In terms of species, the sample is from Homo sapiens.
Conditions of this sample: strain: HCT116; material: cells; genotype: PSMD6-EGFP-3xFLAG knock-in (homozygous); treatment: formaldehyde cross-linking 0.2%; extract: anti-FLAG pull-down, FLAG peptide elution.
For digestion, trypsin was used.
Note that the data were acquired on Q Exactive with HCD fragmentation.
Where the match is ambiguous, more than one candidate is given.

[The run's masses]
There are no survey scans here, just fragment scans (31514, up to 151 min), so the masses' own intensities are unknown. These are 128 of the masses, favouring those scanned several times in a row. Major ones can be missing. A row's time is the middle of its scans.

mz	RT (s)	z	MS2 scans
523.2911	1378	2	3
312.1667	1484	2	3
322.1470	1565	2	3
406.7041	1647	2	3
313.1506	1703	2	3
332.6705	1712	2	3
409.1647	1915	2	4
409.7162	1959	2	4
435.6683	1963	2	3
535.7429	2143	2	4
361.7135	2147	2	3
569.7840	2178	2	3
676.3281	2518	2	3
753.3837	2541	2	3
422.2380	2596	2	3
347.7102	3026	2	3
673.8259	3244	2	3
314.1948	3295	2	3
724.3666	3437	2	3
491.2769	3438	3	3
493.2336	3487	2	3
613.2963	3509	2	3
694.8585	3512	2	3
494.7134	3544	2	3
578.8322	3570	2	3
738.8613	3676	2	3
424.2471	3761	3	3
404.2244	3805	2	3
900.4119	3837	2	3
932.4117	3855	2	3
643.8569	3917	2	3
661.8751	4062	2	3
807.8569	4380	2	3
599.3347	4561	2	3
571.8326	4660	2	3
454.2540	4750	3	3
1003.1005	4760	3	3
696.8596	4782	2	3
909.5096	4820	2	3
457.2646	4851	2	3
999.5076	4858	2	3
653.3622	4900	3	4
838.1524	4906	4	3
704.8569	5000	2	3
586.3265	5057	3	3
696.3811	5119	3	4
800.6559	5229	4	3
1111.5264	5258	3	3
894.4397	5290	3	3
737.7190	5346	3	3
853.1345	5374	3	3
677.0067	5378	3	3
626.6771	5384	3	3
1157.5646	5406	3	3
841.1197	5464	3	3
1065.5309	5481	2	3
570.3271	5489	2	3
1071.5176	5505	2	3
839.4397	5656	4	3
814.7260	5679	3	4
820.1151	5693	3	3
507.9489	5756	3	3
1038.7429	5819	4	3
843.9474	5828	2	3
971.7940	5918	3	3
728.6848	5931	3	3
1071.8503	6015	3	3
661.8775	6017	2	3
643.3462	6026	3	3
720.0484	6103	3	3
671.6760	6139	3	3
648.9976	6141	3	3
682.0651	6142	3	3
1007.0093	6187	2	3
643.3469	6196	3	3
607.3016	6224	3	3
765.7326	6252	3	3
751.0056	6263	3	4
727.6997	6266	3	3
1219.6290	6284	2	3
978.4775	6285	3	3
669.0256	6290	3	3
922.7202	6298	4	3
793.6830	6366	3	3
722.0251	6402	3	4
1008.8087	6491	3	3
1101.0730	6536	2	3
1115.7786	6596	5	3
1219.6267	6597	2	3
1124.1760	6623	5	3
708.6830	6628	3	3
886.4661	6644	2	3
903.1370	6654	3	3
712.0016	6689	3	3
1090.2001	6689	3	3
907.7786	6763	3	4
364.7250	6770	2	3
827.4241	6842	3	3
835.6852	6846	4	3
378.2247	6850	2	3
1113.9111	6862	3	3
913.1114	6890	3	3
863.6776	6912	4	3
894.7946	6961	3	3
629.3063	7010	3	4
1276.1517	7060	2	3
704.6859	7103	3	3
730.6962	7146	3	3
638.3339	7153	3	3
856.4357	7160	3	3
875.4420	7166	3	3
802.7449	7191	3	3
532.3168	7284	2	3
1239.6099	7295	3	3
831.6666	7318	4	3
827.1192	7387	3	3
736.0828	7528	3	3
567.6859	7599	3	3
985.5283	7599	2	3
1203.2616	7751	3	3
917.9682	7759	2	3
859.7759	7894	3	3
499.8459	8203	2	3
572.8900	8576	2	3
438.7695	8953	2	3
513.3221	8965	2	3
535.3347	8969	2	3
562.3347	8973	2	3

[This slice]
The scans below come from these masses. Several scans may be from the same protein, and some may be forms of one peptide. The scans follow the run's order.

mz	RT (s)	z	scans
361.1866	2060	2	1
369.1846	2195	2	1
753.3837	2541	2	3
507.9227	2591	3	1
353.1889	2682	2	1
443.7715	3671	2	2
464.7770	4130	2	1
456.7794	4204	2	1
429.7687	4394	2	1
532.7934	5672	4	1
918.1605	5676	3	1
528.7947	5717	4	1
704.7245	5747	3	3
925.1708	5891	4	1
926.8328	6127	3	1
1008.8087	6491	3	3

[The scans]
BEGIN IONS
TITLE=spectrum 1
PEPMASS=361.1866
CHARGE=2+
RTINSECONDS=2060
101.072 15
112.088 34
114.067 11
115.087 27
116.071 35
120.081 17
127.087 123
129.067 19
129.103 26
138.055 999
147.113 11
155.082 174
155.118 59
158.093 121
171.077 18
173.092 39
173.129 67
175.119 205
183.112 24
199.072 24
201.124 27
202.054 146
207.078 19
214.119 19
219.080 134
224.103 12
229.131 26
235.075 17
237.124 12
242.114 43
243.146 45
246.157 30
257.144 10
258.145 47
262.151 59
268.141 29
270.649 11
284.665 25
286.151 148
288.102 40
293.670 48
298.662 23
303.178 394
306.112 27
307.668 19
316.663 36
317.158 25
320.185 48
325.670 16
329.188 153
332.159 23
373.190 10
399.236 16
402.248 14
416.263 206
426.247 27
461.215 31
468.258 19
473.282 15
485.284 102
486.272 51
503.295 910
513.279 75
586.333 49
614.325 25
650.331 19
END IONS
Fragment matches:
175.119  y(1)
246.157  y(2)
303.178  y(3)
416.263  y(4)
503.295  y(5)
650.331  y(6)
325.670  y(6)++
219.080  b(2)
306.112  b(3)
158.093  y(1)-NH3
229.131  y(2)-NH3
286.151  y(3)-NH3
399.236  y(4)-NH3
485.284  y(5)-H2O
486.272  y(5)-NH3
243.146  y(5)-H2O++
586.333  y(6)-CH4SO
293.670  y(6)-CH4SO++
316.663  y(6)-H2O++
317.158  y(6)-NH3++
155.082  b(2)-CH4SO
242.114  b(3)-CH4SO
288.102  b(3)-H2O
329.188  precursor-CH4SO++
101.072  internal-GA-CO
129.067  internal-GA
173.129  internal-SI-CO
183.112  internal-SI-H2O
201.124  internal-SI
207.078  internal-M[+15.9949]S-CO
235.075  internal-M[+15.9949]S
258.145  internal-SIG
112.088  imm. R-NH3
Possible sequences:
  AM[+15.9949]SIGAR	0.99

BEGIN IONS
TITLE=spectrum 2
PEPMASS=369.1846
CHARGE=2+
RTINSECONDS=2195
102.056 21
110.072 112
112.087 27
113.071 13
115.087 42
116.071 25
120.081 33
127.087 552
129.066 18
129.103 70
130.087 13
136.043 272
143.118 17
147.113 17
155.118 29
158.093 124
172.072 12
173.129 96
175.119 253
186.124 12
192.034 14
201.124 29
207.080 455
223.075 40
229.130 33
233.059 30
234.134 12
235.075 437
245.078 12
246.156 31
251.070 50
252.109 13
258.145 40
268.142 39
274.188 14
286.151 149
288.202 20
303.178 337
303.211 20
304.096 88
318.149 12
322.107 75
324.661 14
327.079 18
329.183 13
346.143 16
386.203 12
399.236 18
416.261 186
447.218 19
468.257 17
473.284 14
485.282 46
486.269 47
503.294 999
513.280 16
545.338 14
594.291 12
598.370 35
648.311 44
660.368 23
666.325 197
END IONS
Compared with scan 1, the neutral mass is about 16.00 Da heavier. Recurring here: that scan's y(1), y(2), y(3), y(4) and y(5). Moved by the same mass: scan 1's b(2) to 235.075, b(3) to 322.107, y(6) to 666.325.
Fragment matches:
175.119  y(1)
246.156  y(2)
303.178  y(3)
416.261  y(4)
503.294  y(5)
666.325  y(6)
235.075  b(2)
322.107  b(3)
158.093  y(1)-NH3
229.130  y(2)-NH3
286.151  y(3)-NH3
399.236  y(4)-NH3
485.282  y(5)-H2O
486.269  y(5)-NH3
648.311  y(6)-H2O
324.661  y(6)-H2O++
304.096  b(3)-H2O
207.080  a(2)
129.066  internal-GA
173.129  internal-SI-CO
201.124  internal-SI
223.075  internal-M[+31.9898]S-CO
233.059  internal-M[+31.9898]S-H2O
251.070  internal-M[+31.9898]S
258.145  internal-SIG
329.183  internal-SIGA
112.087  imm. R-NH3
Possible sequences:
  AM[+31.9898]SIGAR	0.90

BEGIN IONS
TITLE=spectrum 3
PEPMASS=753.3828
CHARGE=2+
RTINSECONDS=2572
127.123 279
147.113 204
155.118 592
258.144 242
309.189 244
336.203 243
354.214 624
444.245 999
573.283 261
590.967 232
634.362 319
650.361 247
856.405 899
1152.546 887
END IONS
Fragment matches:
147.113  y(1)
444.245  y(4)
573.283  y(5)
856.405  y(8)
1152.546  y(11)
155.118  b(1)
354.214  b(3)
650.361  b(6)
258.144  y(2)-H2O
336.203  b(3)-H2O
127.123  a(1)
Possible sequences:
  [+26.0157]-KAQPAQPADEPAEK	0.40

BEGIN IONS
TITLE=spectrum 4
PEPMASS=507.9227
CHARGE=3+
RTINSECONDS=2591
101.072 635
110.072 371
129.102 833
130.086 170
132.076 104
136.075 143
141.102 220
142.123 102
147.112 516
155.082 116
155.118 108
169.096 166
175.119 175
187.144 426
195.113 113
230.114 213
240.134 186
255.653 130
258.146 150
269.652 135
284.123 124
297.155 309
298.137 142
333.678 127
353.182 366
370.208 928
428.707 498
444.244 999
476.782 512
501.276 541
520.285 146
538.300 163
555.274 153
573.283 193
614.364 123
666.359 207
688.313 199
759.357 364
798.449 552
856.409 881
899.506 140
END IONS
Fragment matches:
147.112  y(1)
444.244  y(4)
573.283  y(5)
688.313  y(6)
759.357  y(7)
856.409  y(8)
428.707  y(8)++
370.208  b(3)
538.300  b(5)
269.652  b(5)++
666.359  b(6)
333.678  b(6)++
129.102  y(1)-H2O
130.086  y(1)-NH3
258.146  y(2)-H2O
555.274  y(5)-H2O
353.182  b(3)-NH3
520.285  b(5)-H2O
141.102  internal-PA-CO
169.096  internal-PA
284.123  internal-PAD
297.155  internal-AQP
298.137  internal-EPA
101.072  imm. Q
Possible sequences:
  [+42.0106]-KAQPAQPADEPAEK	0.80

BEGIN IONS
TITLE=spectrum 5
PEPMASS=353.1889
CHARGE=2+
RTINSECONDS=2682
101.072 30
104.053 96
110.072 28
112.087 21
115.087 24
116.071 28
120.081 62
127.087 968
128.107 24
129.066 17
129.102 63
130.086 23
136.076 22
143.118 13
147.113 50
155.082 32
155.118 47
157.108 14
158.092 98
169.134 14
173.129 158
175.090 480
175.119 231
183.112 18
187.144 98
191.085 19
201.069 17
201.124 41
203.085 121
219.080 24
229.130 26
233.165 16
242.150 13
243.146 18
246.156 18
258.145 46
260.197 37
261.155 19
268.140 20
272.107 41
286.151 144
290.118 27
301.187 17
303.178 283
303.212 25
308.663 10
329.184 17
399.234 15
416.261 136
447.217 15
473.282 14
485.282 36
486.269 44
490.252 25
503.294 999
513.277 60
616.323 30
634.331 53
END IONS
Against scan 1, the neutral mass is about 16.00 Da lighter. Shared peaks include that scan's y(1), y(2), y(3), y(4) and y(5). Shifted by that mass: that scan's b(2) to 203.085, b(3) to 290.118, y(6) to 634.331.
Fragment matches:
175.119  y(1)
246.156  y(2)
303.178  y(3)
416.261  y(4)
503.294  y(5)
634.331  y(6)
203.085  b(2)
290.118  b(3)
157.108  y(1)-H2O
158.092  y(1)-NH3
229.130  y(2)-NH3
286.151  y(3)-NH3
399.234  y(4)-NH3
485.282  y(5)-H2O
486.269  y(5)-NH3
243.146  y(5)-H2O++
616.323  y(6)-H2O
308.663  y(6)-H2O++
272.107  b(3)-H2O
175.090  a(2)
101.072  internal-GA-CO
129.066  internal-GA
173.129  internal-SI-CO
183.112  internal-SI-H2O
191.085  internal-MS-CO
201.069  internal-MS-H2O
201.124  internal-SI
219.080  internal-MS
242.150  internal-IGA
258.145  internal-SIG
329.184  internal-SIGA
104.053  imm. M
112.087  imm. R-NH3
Possible sequences:
  AMSIGAR	0.99

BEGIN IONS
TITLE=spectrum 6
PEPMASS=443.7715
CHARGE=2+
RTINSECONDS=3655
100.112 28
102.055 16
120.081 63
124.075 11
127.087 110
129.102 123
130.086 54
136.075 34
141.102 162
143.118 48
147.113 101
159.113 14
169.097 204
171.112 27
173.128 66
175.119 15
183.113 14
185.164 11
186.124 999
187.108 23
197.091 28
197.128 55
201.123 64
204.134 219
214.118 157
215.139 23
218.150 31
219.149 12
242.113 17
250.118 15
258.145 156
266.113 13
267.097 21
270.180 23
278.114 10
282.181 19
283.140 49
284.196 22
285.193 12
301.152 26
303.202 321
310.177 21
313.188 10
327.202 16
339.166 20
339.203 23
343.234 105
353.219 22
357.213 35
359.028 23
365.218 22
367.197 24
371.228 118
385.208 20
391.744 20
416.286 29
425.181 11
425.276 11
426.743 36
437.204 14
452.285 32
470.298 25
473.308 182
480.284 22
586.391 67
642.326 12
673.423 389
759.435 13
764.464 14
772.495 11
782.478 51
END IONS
Fragment matches:
147.113  y(1)
204.134  y(2)
303.202  y(3)
416.286  y(4)
473.308  y(5)
586.391  y(6)
673.423  y(7)
772.495  y(8)
214.118  b(2)
301.152  b(3)
129.102  y(1)-H2O
130.086  y(1)-NH3
187.108  y(2)-NH3
285.193  y(3)-H2O
197.091  b(2)-NH3
283.140  b(3)-H2O
186.124  a(2)
143.118  internal-IG-CO
171.112  internal-IG
173.128  internal-SI-CO
183.113  internal-SI-H2O
201.123  internal-SI
258.145  internal-SIG
270.180  internal-GIV
284.196  internal-IGI
327.202  internal-GIVG
357.213  internal-VSIG
371.228  internal-SIGI
Possible sequences:
  NVSIGIVGK	0.99

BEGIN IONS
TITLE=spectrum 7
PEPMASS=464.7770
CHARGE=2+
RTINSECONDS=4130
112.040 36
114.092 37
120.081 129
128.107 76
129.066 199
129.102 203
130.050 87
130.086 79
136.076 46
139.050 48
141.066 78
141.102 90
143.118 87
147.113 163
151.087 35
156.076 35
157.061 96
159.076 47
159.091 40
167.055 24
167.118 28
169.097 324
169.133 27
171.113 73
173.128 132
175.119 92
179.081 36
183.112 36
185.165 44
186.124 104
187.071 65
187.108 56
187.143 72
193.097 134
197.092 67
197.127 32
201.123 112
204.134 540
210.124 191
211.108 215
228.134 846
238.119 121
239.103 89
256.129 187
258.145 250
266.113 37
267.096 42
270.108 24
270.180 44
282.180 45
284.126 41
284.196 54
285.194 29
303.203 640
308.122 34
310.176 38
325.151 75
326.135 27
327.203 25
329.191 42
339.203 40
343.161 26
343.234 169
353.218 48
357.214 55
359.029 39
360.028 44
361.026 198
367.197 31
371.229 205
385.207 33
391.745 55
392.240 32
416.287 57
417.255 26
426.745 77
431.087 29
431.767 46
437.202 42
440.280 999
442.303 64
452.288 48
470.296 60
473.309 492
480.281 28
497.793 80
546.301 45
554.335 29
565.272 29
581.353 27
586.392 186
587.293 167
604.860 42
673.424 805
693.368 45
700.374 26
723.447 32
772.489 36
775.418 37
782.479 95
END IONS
Compared with scan 6, the neutral mass is about 42.01 Da heavier. Recurring here: that scan's y(1), y(2), y(3), y(4), y(5), y(6), y(7) and y(8). Shifted by that mass: scan 6's b(2) to 256.129, b(3) to 343.161.
Fragment matches:
147.113  y(1)
204.134  y(2)
303.203  y(3)
416.287  y(4)
473.309  y(5)
586.392  y(6)
673.424  y(7)
772.489  y(8)
157.061  b(1)
256.129  b(2)
343.161  b(3)
129.102  y(1)-H2O
130.086  y(1)-NH3
186.124  y(2)-H2O
187.108  y(2)-NH3
285.194  y(3)-H2O
238.119  b(2)-H2O
239.103  b(2)-NH3
325.151  b(3)-H2O
326.135  b(3)-NH3
129.066  a(1)
228.134  a(2)
143.118  internal-IG-CO
171.113  internal-IG
173.128  internal-SI-CO
183.112  internal-SI-H2O
201.123  internal-SI
258.145  internal-SIG
270.180  internal-GIV
284.196  internal-IGI
327.203  internal-GIVG
357.214  internal-VSIG
371.229  internal-SIGI
Possible sequences:
  [+42.0106]-NVSIGIVGK	0.85

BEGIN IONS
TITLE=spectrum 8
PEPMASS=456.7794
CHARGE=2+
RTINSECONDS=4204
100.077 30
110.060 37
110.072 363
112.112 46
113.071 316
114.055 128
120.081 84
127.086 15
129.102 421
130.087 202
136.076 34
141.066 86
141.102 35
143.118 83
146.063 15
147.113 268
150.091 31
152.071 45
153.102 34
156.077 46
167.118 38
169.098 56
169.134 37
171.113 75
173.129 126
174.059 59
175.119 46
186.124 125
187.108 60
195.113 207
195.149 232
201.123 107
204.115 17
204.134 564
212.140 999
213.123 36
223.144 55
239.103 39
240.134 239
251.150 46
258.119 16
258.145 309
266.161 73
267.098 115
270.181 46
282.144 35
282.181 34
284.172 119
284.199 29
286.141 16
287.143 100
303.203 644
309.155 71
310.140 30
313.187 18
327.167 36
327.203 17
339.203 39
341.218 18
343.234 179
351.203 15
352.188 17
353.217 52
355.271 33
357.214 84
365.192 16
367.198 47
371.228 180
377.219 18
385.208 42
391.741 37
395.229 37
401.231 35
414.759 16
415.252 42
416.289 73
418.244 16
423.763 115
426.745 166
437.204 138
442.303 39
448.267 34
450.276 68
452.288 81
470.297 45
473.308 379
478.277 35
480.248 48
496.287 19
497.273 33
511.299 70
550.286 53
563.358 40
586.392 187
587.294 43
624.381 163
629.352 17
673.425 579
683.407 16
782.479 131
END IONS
Relative to scan 6, the neutral mass is about 26.02 Da heavier. Recurring here: that scan's y(1), y(2), y(3), y(4), y(5), y(6) and y(7). Moved by the same mass: that scan's b(2) to 240.134, b(3) to 327.167.
Fragment matches:
147.113  y(1)
204.134  y(2)
303.203  y(3)
416.289  y(4)
473.308  y(5)
586.392  y(6)
673.425  y(7)
141.066  b(1)
240.134  b(2)
327.167  b(3)
497.273  b(5)
129.102  y(1)-H2O
130.087  y(1)-NH3
186.124  y(2)-H2O
187.108  y(2)-NH3
309.155  b(3)-H2O
310.140  b(3)-NH3
480.248  b(5)-NH3
113.071  a(1)
212.140  a(2)
448.267  precursor-NH3++
143.118  internal-IG-CO
171.113  internal-IG
173.129  internal-SI-CO
201.123  internal-SI
258.145  internal-SIG
270.181  internal-GIV
284.199  internal-IGI
327.203  internal-GIVG
357.214  internal-VSIG
371.228  internal-SIGI
Possible sequences:
  [+26.0157]-NVSIGIVGK	0.90

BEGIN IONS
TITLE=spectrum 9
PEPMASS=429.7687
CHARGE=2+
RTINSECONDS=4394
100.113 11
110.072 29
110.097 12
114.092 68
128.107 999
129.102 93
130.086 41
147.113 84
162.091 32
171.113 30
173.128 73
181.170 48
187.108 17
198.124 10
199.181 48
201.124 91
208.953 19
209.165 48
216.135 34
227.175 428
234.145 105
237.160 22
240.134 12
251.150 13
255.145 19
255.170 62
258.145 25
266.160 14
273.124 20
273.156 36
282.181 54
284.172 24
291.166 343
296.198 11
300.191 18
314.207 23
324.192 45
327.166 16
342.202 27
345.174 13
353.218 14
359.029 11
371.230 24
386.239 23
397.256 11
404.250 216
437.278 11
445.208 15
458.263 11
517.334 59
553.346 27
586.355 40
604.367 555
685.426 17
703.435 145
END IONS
Fragment matches:
147.113  y(1)
234.145  y(2)
291.166  y(3)
404.250  y(4)
517.334  y(5)
604.367  y(6)
703.435  y(7)
255.170  b(2)
342.202  b(3)
129.102  y(1)-H2O
130.086  y(1)-NH3
216.135  y(2)-H2O
273.156  y(3)-H2O
386.239  y(4)-H2O
586.355  y(6)-H2O
685.426  y(7)-H2O
237.160  b(2)-H2O
324.192  b(3)-H2O
437.278  b(4)-H2O
128.107  a(1)
227.175  a(2)
314.207  a(3)
171.113  internal-IG
173.128  internal-SL-CO
187.108  internal-VS
201.124  internal-SL
240.134  internal-IGS-H2O
258.145  internal-IGS
282.181  internal-VSL-H2O
300.191  internal-VSL
371.230  internal-SLIG
Possible sequences:
  [+42.0106]-LVSLIGSK	0.85

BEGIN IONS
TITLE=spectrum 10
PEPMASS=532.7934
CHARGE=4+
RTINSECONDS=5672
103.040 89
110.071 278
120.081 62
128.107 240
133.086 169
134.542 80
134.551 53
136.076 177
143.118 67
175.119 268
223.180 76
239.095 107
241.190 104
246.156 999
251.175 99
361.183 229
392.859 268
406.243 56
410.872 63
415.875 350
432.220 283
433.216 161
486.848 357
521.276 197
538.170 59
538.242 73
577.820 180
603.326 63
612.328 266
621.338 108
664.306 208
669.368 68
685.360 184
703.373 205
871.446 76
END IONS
Fragment matches:
175.119  y(1)
246.156  y(2)
361.183  y(3)
432.220  y(4)
703.373  y(7)
406.243  b(3)
871.446  b(7)
521.276  b(9)++
577.820  b(10)++
621.338  b(11)++
685.360  y(7)-H2O
251.175  b(2)-H2O
612.328  b(11)-H2O++
669.368  b(12)-NH3++
128.107  a(1)
241.190  a(2)
110.071  imm. H
Possible sequences:
  [+42.0106]-ILHVDNHIGISIAGLTADAR	0.85

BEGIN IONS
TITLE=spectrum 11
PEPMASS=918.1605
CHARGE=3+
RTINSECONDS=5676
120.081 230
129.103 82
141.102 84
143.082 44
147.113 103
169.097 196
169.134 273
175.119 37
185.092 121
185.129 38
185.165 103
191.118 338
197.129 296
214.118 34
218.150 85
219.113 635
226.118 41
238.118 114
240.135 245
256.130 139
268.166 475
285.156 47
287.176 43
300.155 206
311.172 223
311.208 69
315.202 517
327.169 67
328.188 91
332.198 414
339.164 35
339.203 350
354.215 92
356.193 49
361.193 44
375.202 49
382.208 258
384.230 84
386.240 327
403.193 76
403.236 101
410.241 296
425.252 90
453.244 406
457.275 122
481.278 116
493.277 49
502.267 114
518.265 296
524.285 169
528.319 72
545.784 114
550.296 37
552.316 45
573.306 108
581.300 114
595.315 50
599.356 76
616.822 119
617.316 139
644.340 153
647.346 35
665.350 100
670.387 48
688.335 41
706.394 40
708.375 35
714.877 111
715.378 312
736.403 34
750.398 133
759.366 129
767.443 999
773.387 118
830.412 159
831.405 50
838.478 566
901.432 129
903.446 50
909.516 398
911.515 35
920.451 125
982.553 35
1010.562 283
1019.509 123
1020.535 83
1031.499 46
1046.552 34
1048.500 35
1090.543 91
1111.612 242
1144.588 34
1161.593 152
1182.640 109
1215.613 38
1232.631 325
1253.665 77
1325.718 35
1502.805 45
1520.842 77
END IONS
Fragment matches:
147.113  y(1)
218.150  y(2)
315.202  y(3)
386.240  y(4)
457.275  y(5)
528.319  y(6)
599.356  y(7)
670.387  y(8)
767.443  y(9)
384.230  y(9)++
838.478  y(10)
909.516  y(11)
1010.562  y(12)
1111.612  y(13)
1182.640  y(14)
1520.842  y(18)
219.113  b(2)
332.198  b(3)
403.236  b(4)
518.265  b(5)
773.387  b(8)
920.451  b(9)
1019.509  b(10)
1161.593  b(12)
1232.631  b(13)
129.103  y(1)-H2O
191.118  a(2)
141.102  internal-AP-CO
143.082  internal-AA
169.097  internal-AP
169.134  internal-PV-CO
185.092  internal-PS
185.129  internal-LA
197.129  internal-PV
214.118  internal-AAA
238.118  internal-PSA-H2O
240.135  internal-AAP
256.130  internal-PSA
268.166  internal-APV
285.156  internal-AAAA
300.155  internal-LAD
311.172  internal-AAAP
339.203  internal-AAPV
382.208  internal-PAAAA
410.241  internal-PVAAA
453.244  internal-PAAAAA
502.267  internal-PSAFV
573.306  internal-PSAFVA
120.081  imm. F
Possible sequences:
  AFLADPSAFVAAAPVAAATTAAPAAAAAPAK	0.99

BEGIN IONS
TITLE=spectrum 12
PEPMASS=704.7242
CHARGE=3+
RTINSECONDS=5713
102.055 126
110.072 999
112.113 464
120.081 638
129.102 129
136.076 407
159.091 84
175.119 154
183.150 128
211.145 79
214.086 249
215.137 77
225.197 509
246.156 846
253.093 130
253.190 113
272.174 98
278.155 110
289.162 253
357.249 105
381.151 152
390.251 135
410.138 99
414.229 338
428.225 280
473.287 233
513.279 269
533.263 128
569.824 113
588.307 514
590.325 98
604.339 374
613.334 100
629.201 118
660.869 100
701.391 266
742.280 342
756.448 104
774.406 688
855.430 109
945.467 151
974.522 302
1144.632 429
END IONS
Against scan 10, this peptide measures about 15.99 Da lighter. Recurring here: scan 10's y(1) and y(2). Shifted by that mass, divided by the ion's charge: scan 10's b(3) to 390.251, b(9)++ to 513.279, b(10)++ to 569.824, b(11)++ to 613.334.
Fragment matches:
175.119  y(1)
246.156  y(2)
533.263  y(5)
774.406  y(8)
974.522  y(10)
1144.632  y(12)
253.190  b(2)
390.251  b(3)
604.339  b(5)
855.430  b(7)
428.225  b(7)++
513.279  b(9)++
569.824  b(10)++
613.334  b(11)++
660.869  b(12)-H2O++
112.113  a(1)
225.197  a(2)
215.137  internal-LT
110.072  imm. H
Possible sequences:
  [+26.0157]-ILHVDNHIGISIAGLTADAR	0.80

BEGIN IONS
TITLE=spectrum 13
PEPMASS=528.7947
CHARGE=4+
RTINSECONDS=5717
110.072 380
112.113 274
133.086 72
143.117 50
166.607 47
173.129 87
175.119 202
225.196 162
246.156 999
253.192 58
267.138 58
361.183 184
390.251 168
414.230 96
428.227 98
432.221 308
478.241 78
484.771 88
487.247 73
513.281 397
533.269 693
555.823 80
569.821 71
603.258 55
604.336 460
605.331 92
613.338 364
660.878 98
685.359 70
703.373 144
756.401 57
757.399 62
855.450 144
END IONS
Compared with scan 10, the neutral mass is about 15.99 Da lighter. Shared peaks include that scan's y(1), y(2), y(3), y(4) and y(7). Moved by the same mass, divided by the ion's charge: scan 10's b(3) to 390.251, b(7) to 855.450, b(9)++ to 513.281, b(10)++ to 569.821, b(11)++ to 613.338.
Fragment matches:
175.119  y(1)
246.156  y(2)
361.183  y(3)
432.221  y(4)
533.269  y(5)
267.138  y(5)++
703.373  y(7)
253.192  b(2)
390.251  b(3)
855.450  b(7)
428.227  b(7)++
484.771  b(8)++
513.281  b(9)++
569.821  b(10)++
613.338  b(11)++
685.359  y(7)-H2O
756.401  y(8)-H2O
660.878  b(12)-H2O++
112.113  a(1)
225.196  a(2)
110.072  imm. H
Possible sequences:
  [+26.0157]-ILHVDNHIGISIAGLTADAR	0.85

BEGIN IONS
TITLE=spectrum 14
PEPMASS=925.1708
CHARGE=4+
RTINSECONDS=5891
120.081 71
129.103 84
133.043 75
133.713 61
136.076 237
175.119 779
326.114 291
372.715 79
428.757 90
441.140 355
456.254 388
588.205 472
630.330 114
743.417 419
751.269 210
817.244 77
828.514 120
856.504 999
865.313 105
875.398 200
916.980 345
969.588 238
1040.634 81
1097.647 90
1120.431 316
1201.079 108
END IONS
Fragment matches:
175.119  y(1)
326.114  y(2)
441.140  y(3)
588.205  y(4)
751.269  y(5)
865.313  y(6)
1120.431  y(9)
630.330  b(6)
743.417  b(7)
856.504  b(8)
428.757  b(8)++
969.588  b(9)
1040.634  b(10)
1097.647  b(11)
1201.079  b(22)-NH3++
828.514  a(8)
120.081  imm. F
133.043  imm. C(cam)
136.076  imm. Y
Possible sequences:
  RPYGVGLLIAGYDDM[+15.9949]GPHIFQTC[+57.0215]PSANYFDC[+47.9847]R	0.35

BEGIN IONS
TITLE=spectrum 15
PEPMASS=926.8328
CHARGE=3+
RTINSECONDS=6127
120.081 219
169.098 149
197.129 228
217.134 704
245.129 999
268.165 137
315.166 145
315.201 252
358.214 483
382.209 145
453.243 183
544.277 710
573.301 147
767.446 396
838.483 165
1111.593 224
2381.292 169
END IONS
Fragment matches:
315.201  y(3)
767.446  y(9)
838.483  y(10)
245.129  b(2)
358.214  b(3)
544.277  b(5)
217.134  a(2)
169.098  internal-AP
197.129  internal-PV
268.165  internal-APV
315.166  internal-AAAT
382.209  internal-PAAAA
573.301  internal-PSAFVA
120.081  imm. F
Possible sequences:
  [+26.0157]-AFLADPSAFVAAAPVAAATTAAPAAAAAPAK	0.40

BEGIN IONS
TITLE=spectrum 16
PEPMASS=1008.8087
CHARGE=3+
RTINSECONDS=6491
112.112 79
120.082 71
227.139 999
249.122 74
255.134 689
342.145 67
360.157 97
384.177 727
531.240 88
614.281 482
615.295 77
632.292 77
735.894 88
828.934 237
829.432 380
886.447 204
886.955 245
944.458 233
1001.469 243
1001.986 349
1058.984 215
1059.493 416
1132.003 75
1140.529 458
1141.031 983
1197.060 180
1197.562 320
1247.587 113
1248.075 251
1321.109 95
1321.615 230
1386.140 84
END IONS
Fragment matches:
735.894  y(12)++
828.934  y(14)++
886.447  y(15)++
1001.469  y(17)++
1058.984  y(18)++
1140.529  y(19)++
1197.060  y(20)++
1247.587  y(21)++
1321.109  y(22)++
255.134  b(2)
384.177  b(3)
531.240  b(4)
632.292  b(5)
1132.003  y(19)-NH3++
614.281  b(5)-H2O
227.139  a(2)
249.122  internal-FT
120.082  imm. F
829.432  y(14)++ isotope
886.955  y(15)++ isotope
1059.493  y(18)++ isotope
1141.031  y(19)++ isotope
1197.562  y(20)++ isotope
1321.615  y(22)++ isotope
Possible sequences:
  [+26.0157]-DLEFTIYDDDDVSPFLEGLEERPQR	0.35

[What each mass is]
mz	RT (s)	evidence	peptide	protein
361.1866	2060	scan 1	AM[+15.9949]SIGAR	PSMA1
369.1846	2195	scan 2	AM[+31.9898]SIGAR	PSMA1
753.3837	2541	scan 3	[+26.0157]-KAQPAQPADEPAEK (only a guess)	PSMA1, if the peptide is right
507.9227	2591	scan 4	[+42.0106]-KAQPAQPADEPAEK (uncertain)	PSMA1, if the peptide is right
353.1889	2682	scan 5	AMSIGAR	PSMA1
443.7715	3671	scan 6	NVSIGIVGK	PSMA1
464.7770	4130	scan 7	[+42.0106]-NVSIGIVGK	PSMA1
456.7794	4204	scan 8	[+26.0157]-NVSIGIVGK	PSMA1
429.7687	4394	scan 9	[+42.0106]-LVSLIGSK	PSMA1
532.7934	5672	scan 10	[+42.0106]-ILHVDNHIGISIAGLTADAR	PSMA1
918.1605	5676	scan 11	AFLADPSAFVAAAPVAAATTAAPAAAAAPAK	RPLP0
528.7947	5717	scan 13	[+26.0157]-ILHVDNHIGISIAGLTADAR	PSMA1
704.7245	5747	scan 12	[+26.0157]-ILHVDNHIGISIAGLTADAR (uncertain)	PSMA1, if the peptide is right
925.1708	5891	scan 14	RPYGVGLLIAGYDDM[+15.9949]GPHIFQTC[+57.0215]PSANYFDC[+47.9847]R (only a guess)	PSMA1, if the peptide is right
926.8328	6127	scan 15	[+26.0157]-AFLADPSAFVAAAPVAAATTAAPAAAAAPAK (only a guess)	RPLP0, if the peptide is right
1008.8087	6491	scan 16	[+26.0157]-DLEFTIYDDDDVSPFLEGLEERPQR (only a guess)	PSMA1, if the peptide is right

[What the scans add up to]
- Scans 1, 2, 5, 6, 7, 8, 9, 10 and 13: 4 peptides of Proteasome subunit alpha type-1 (PSMA1, P25786). These scans cover residues 63-82, 108-115, 158-164 and 209-217 of its 263 residues. Scans 3, 4, 12, 14 and 16 may belong here too.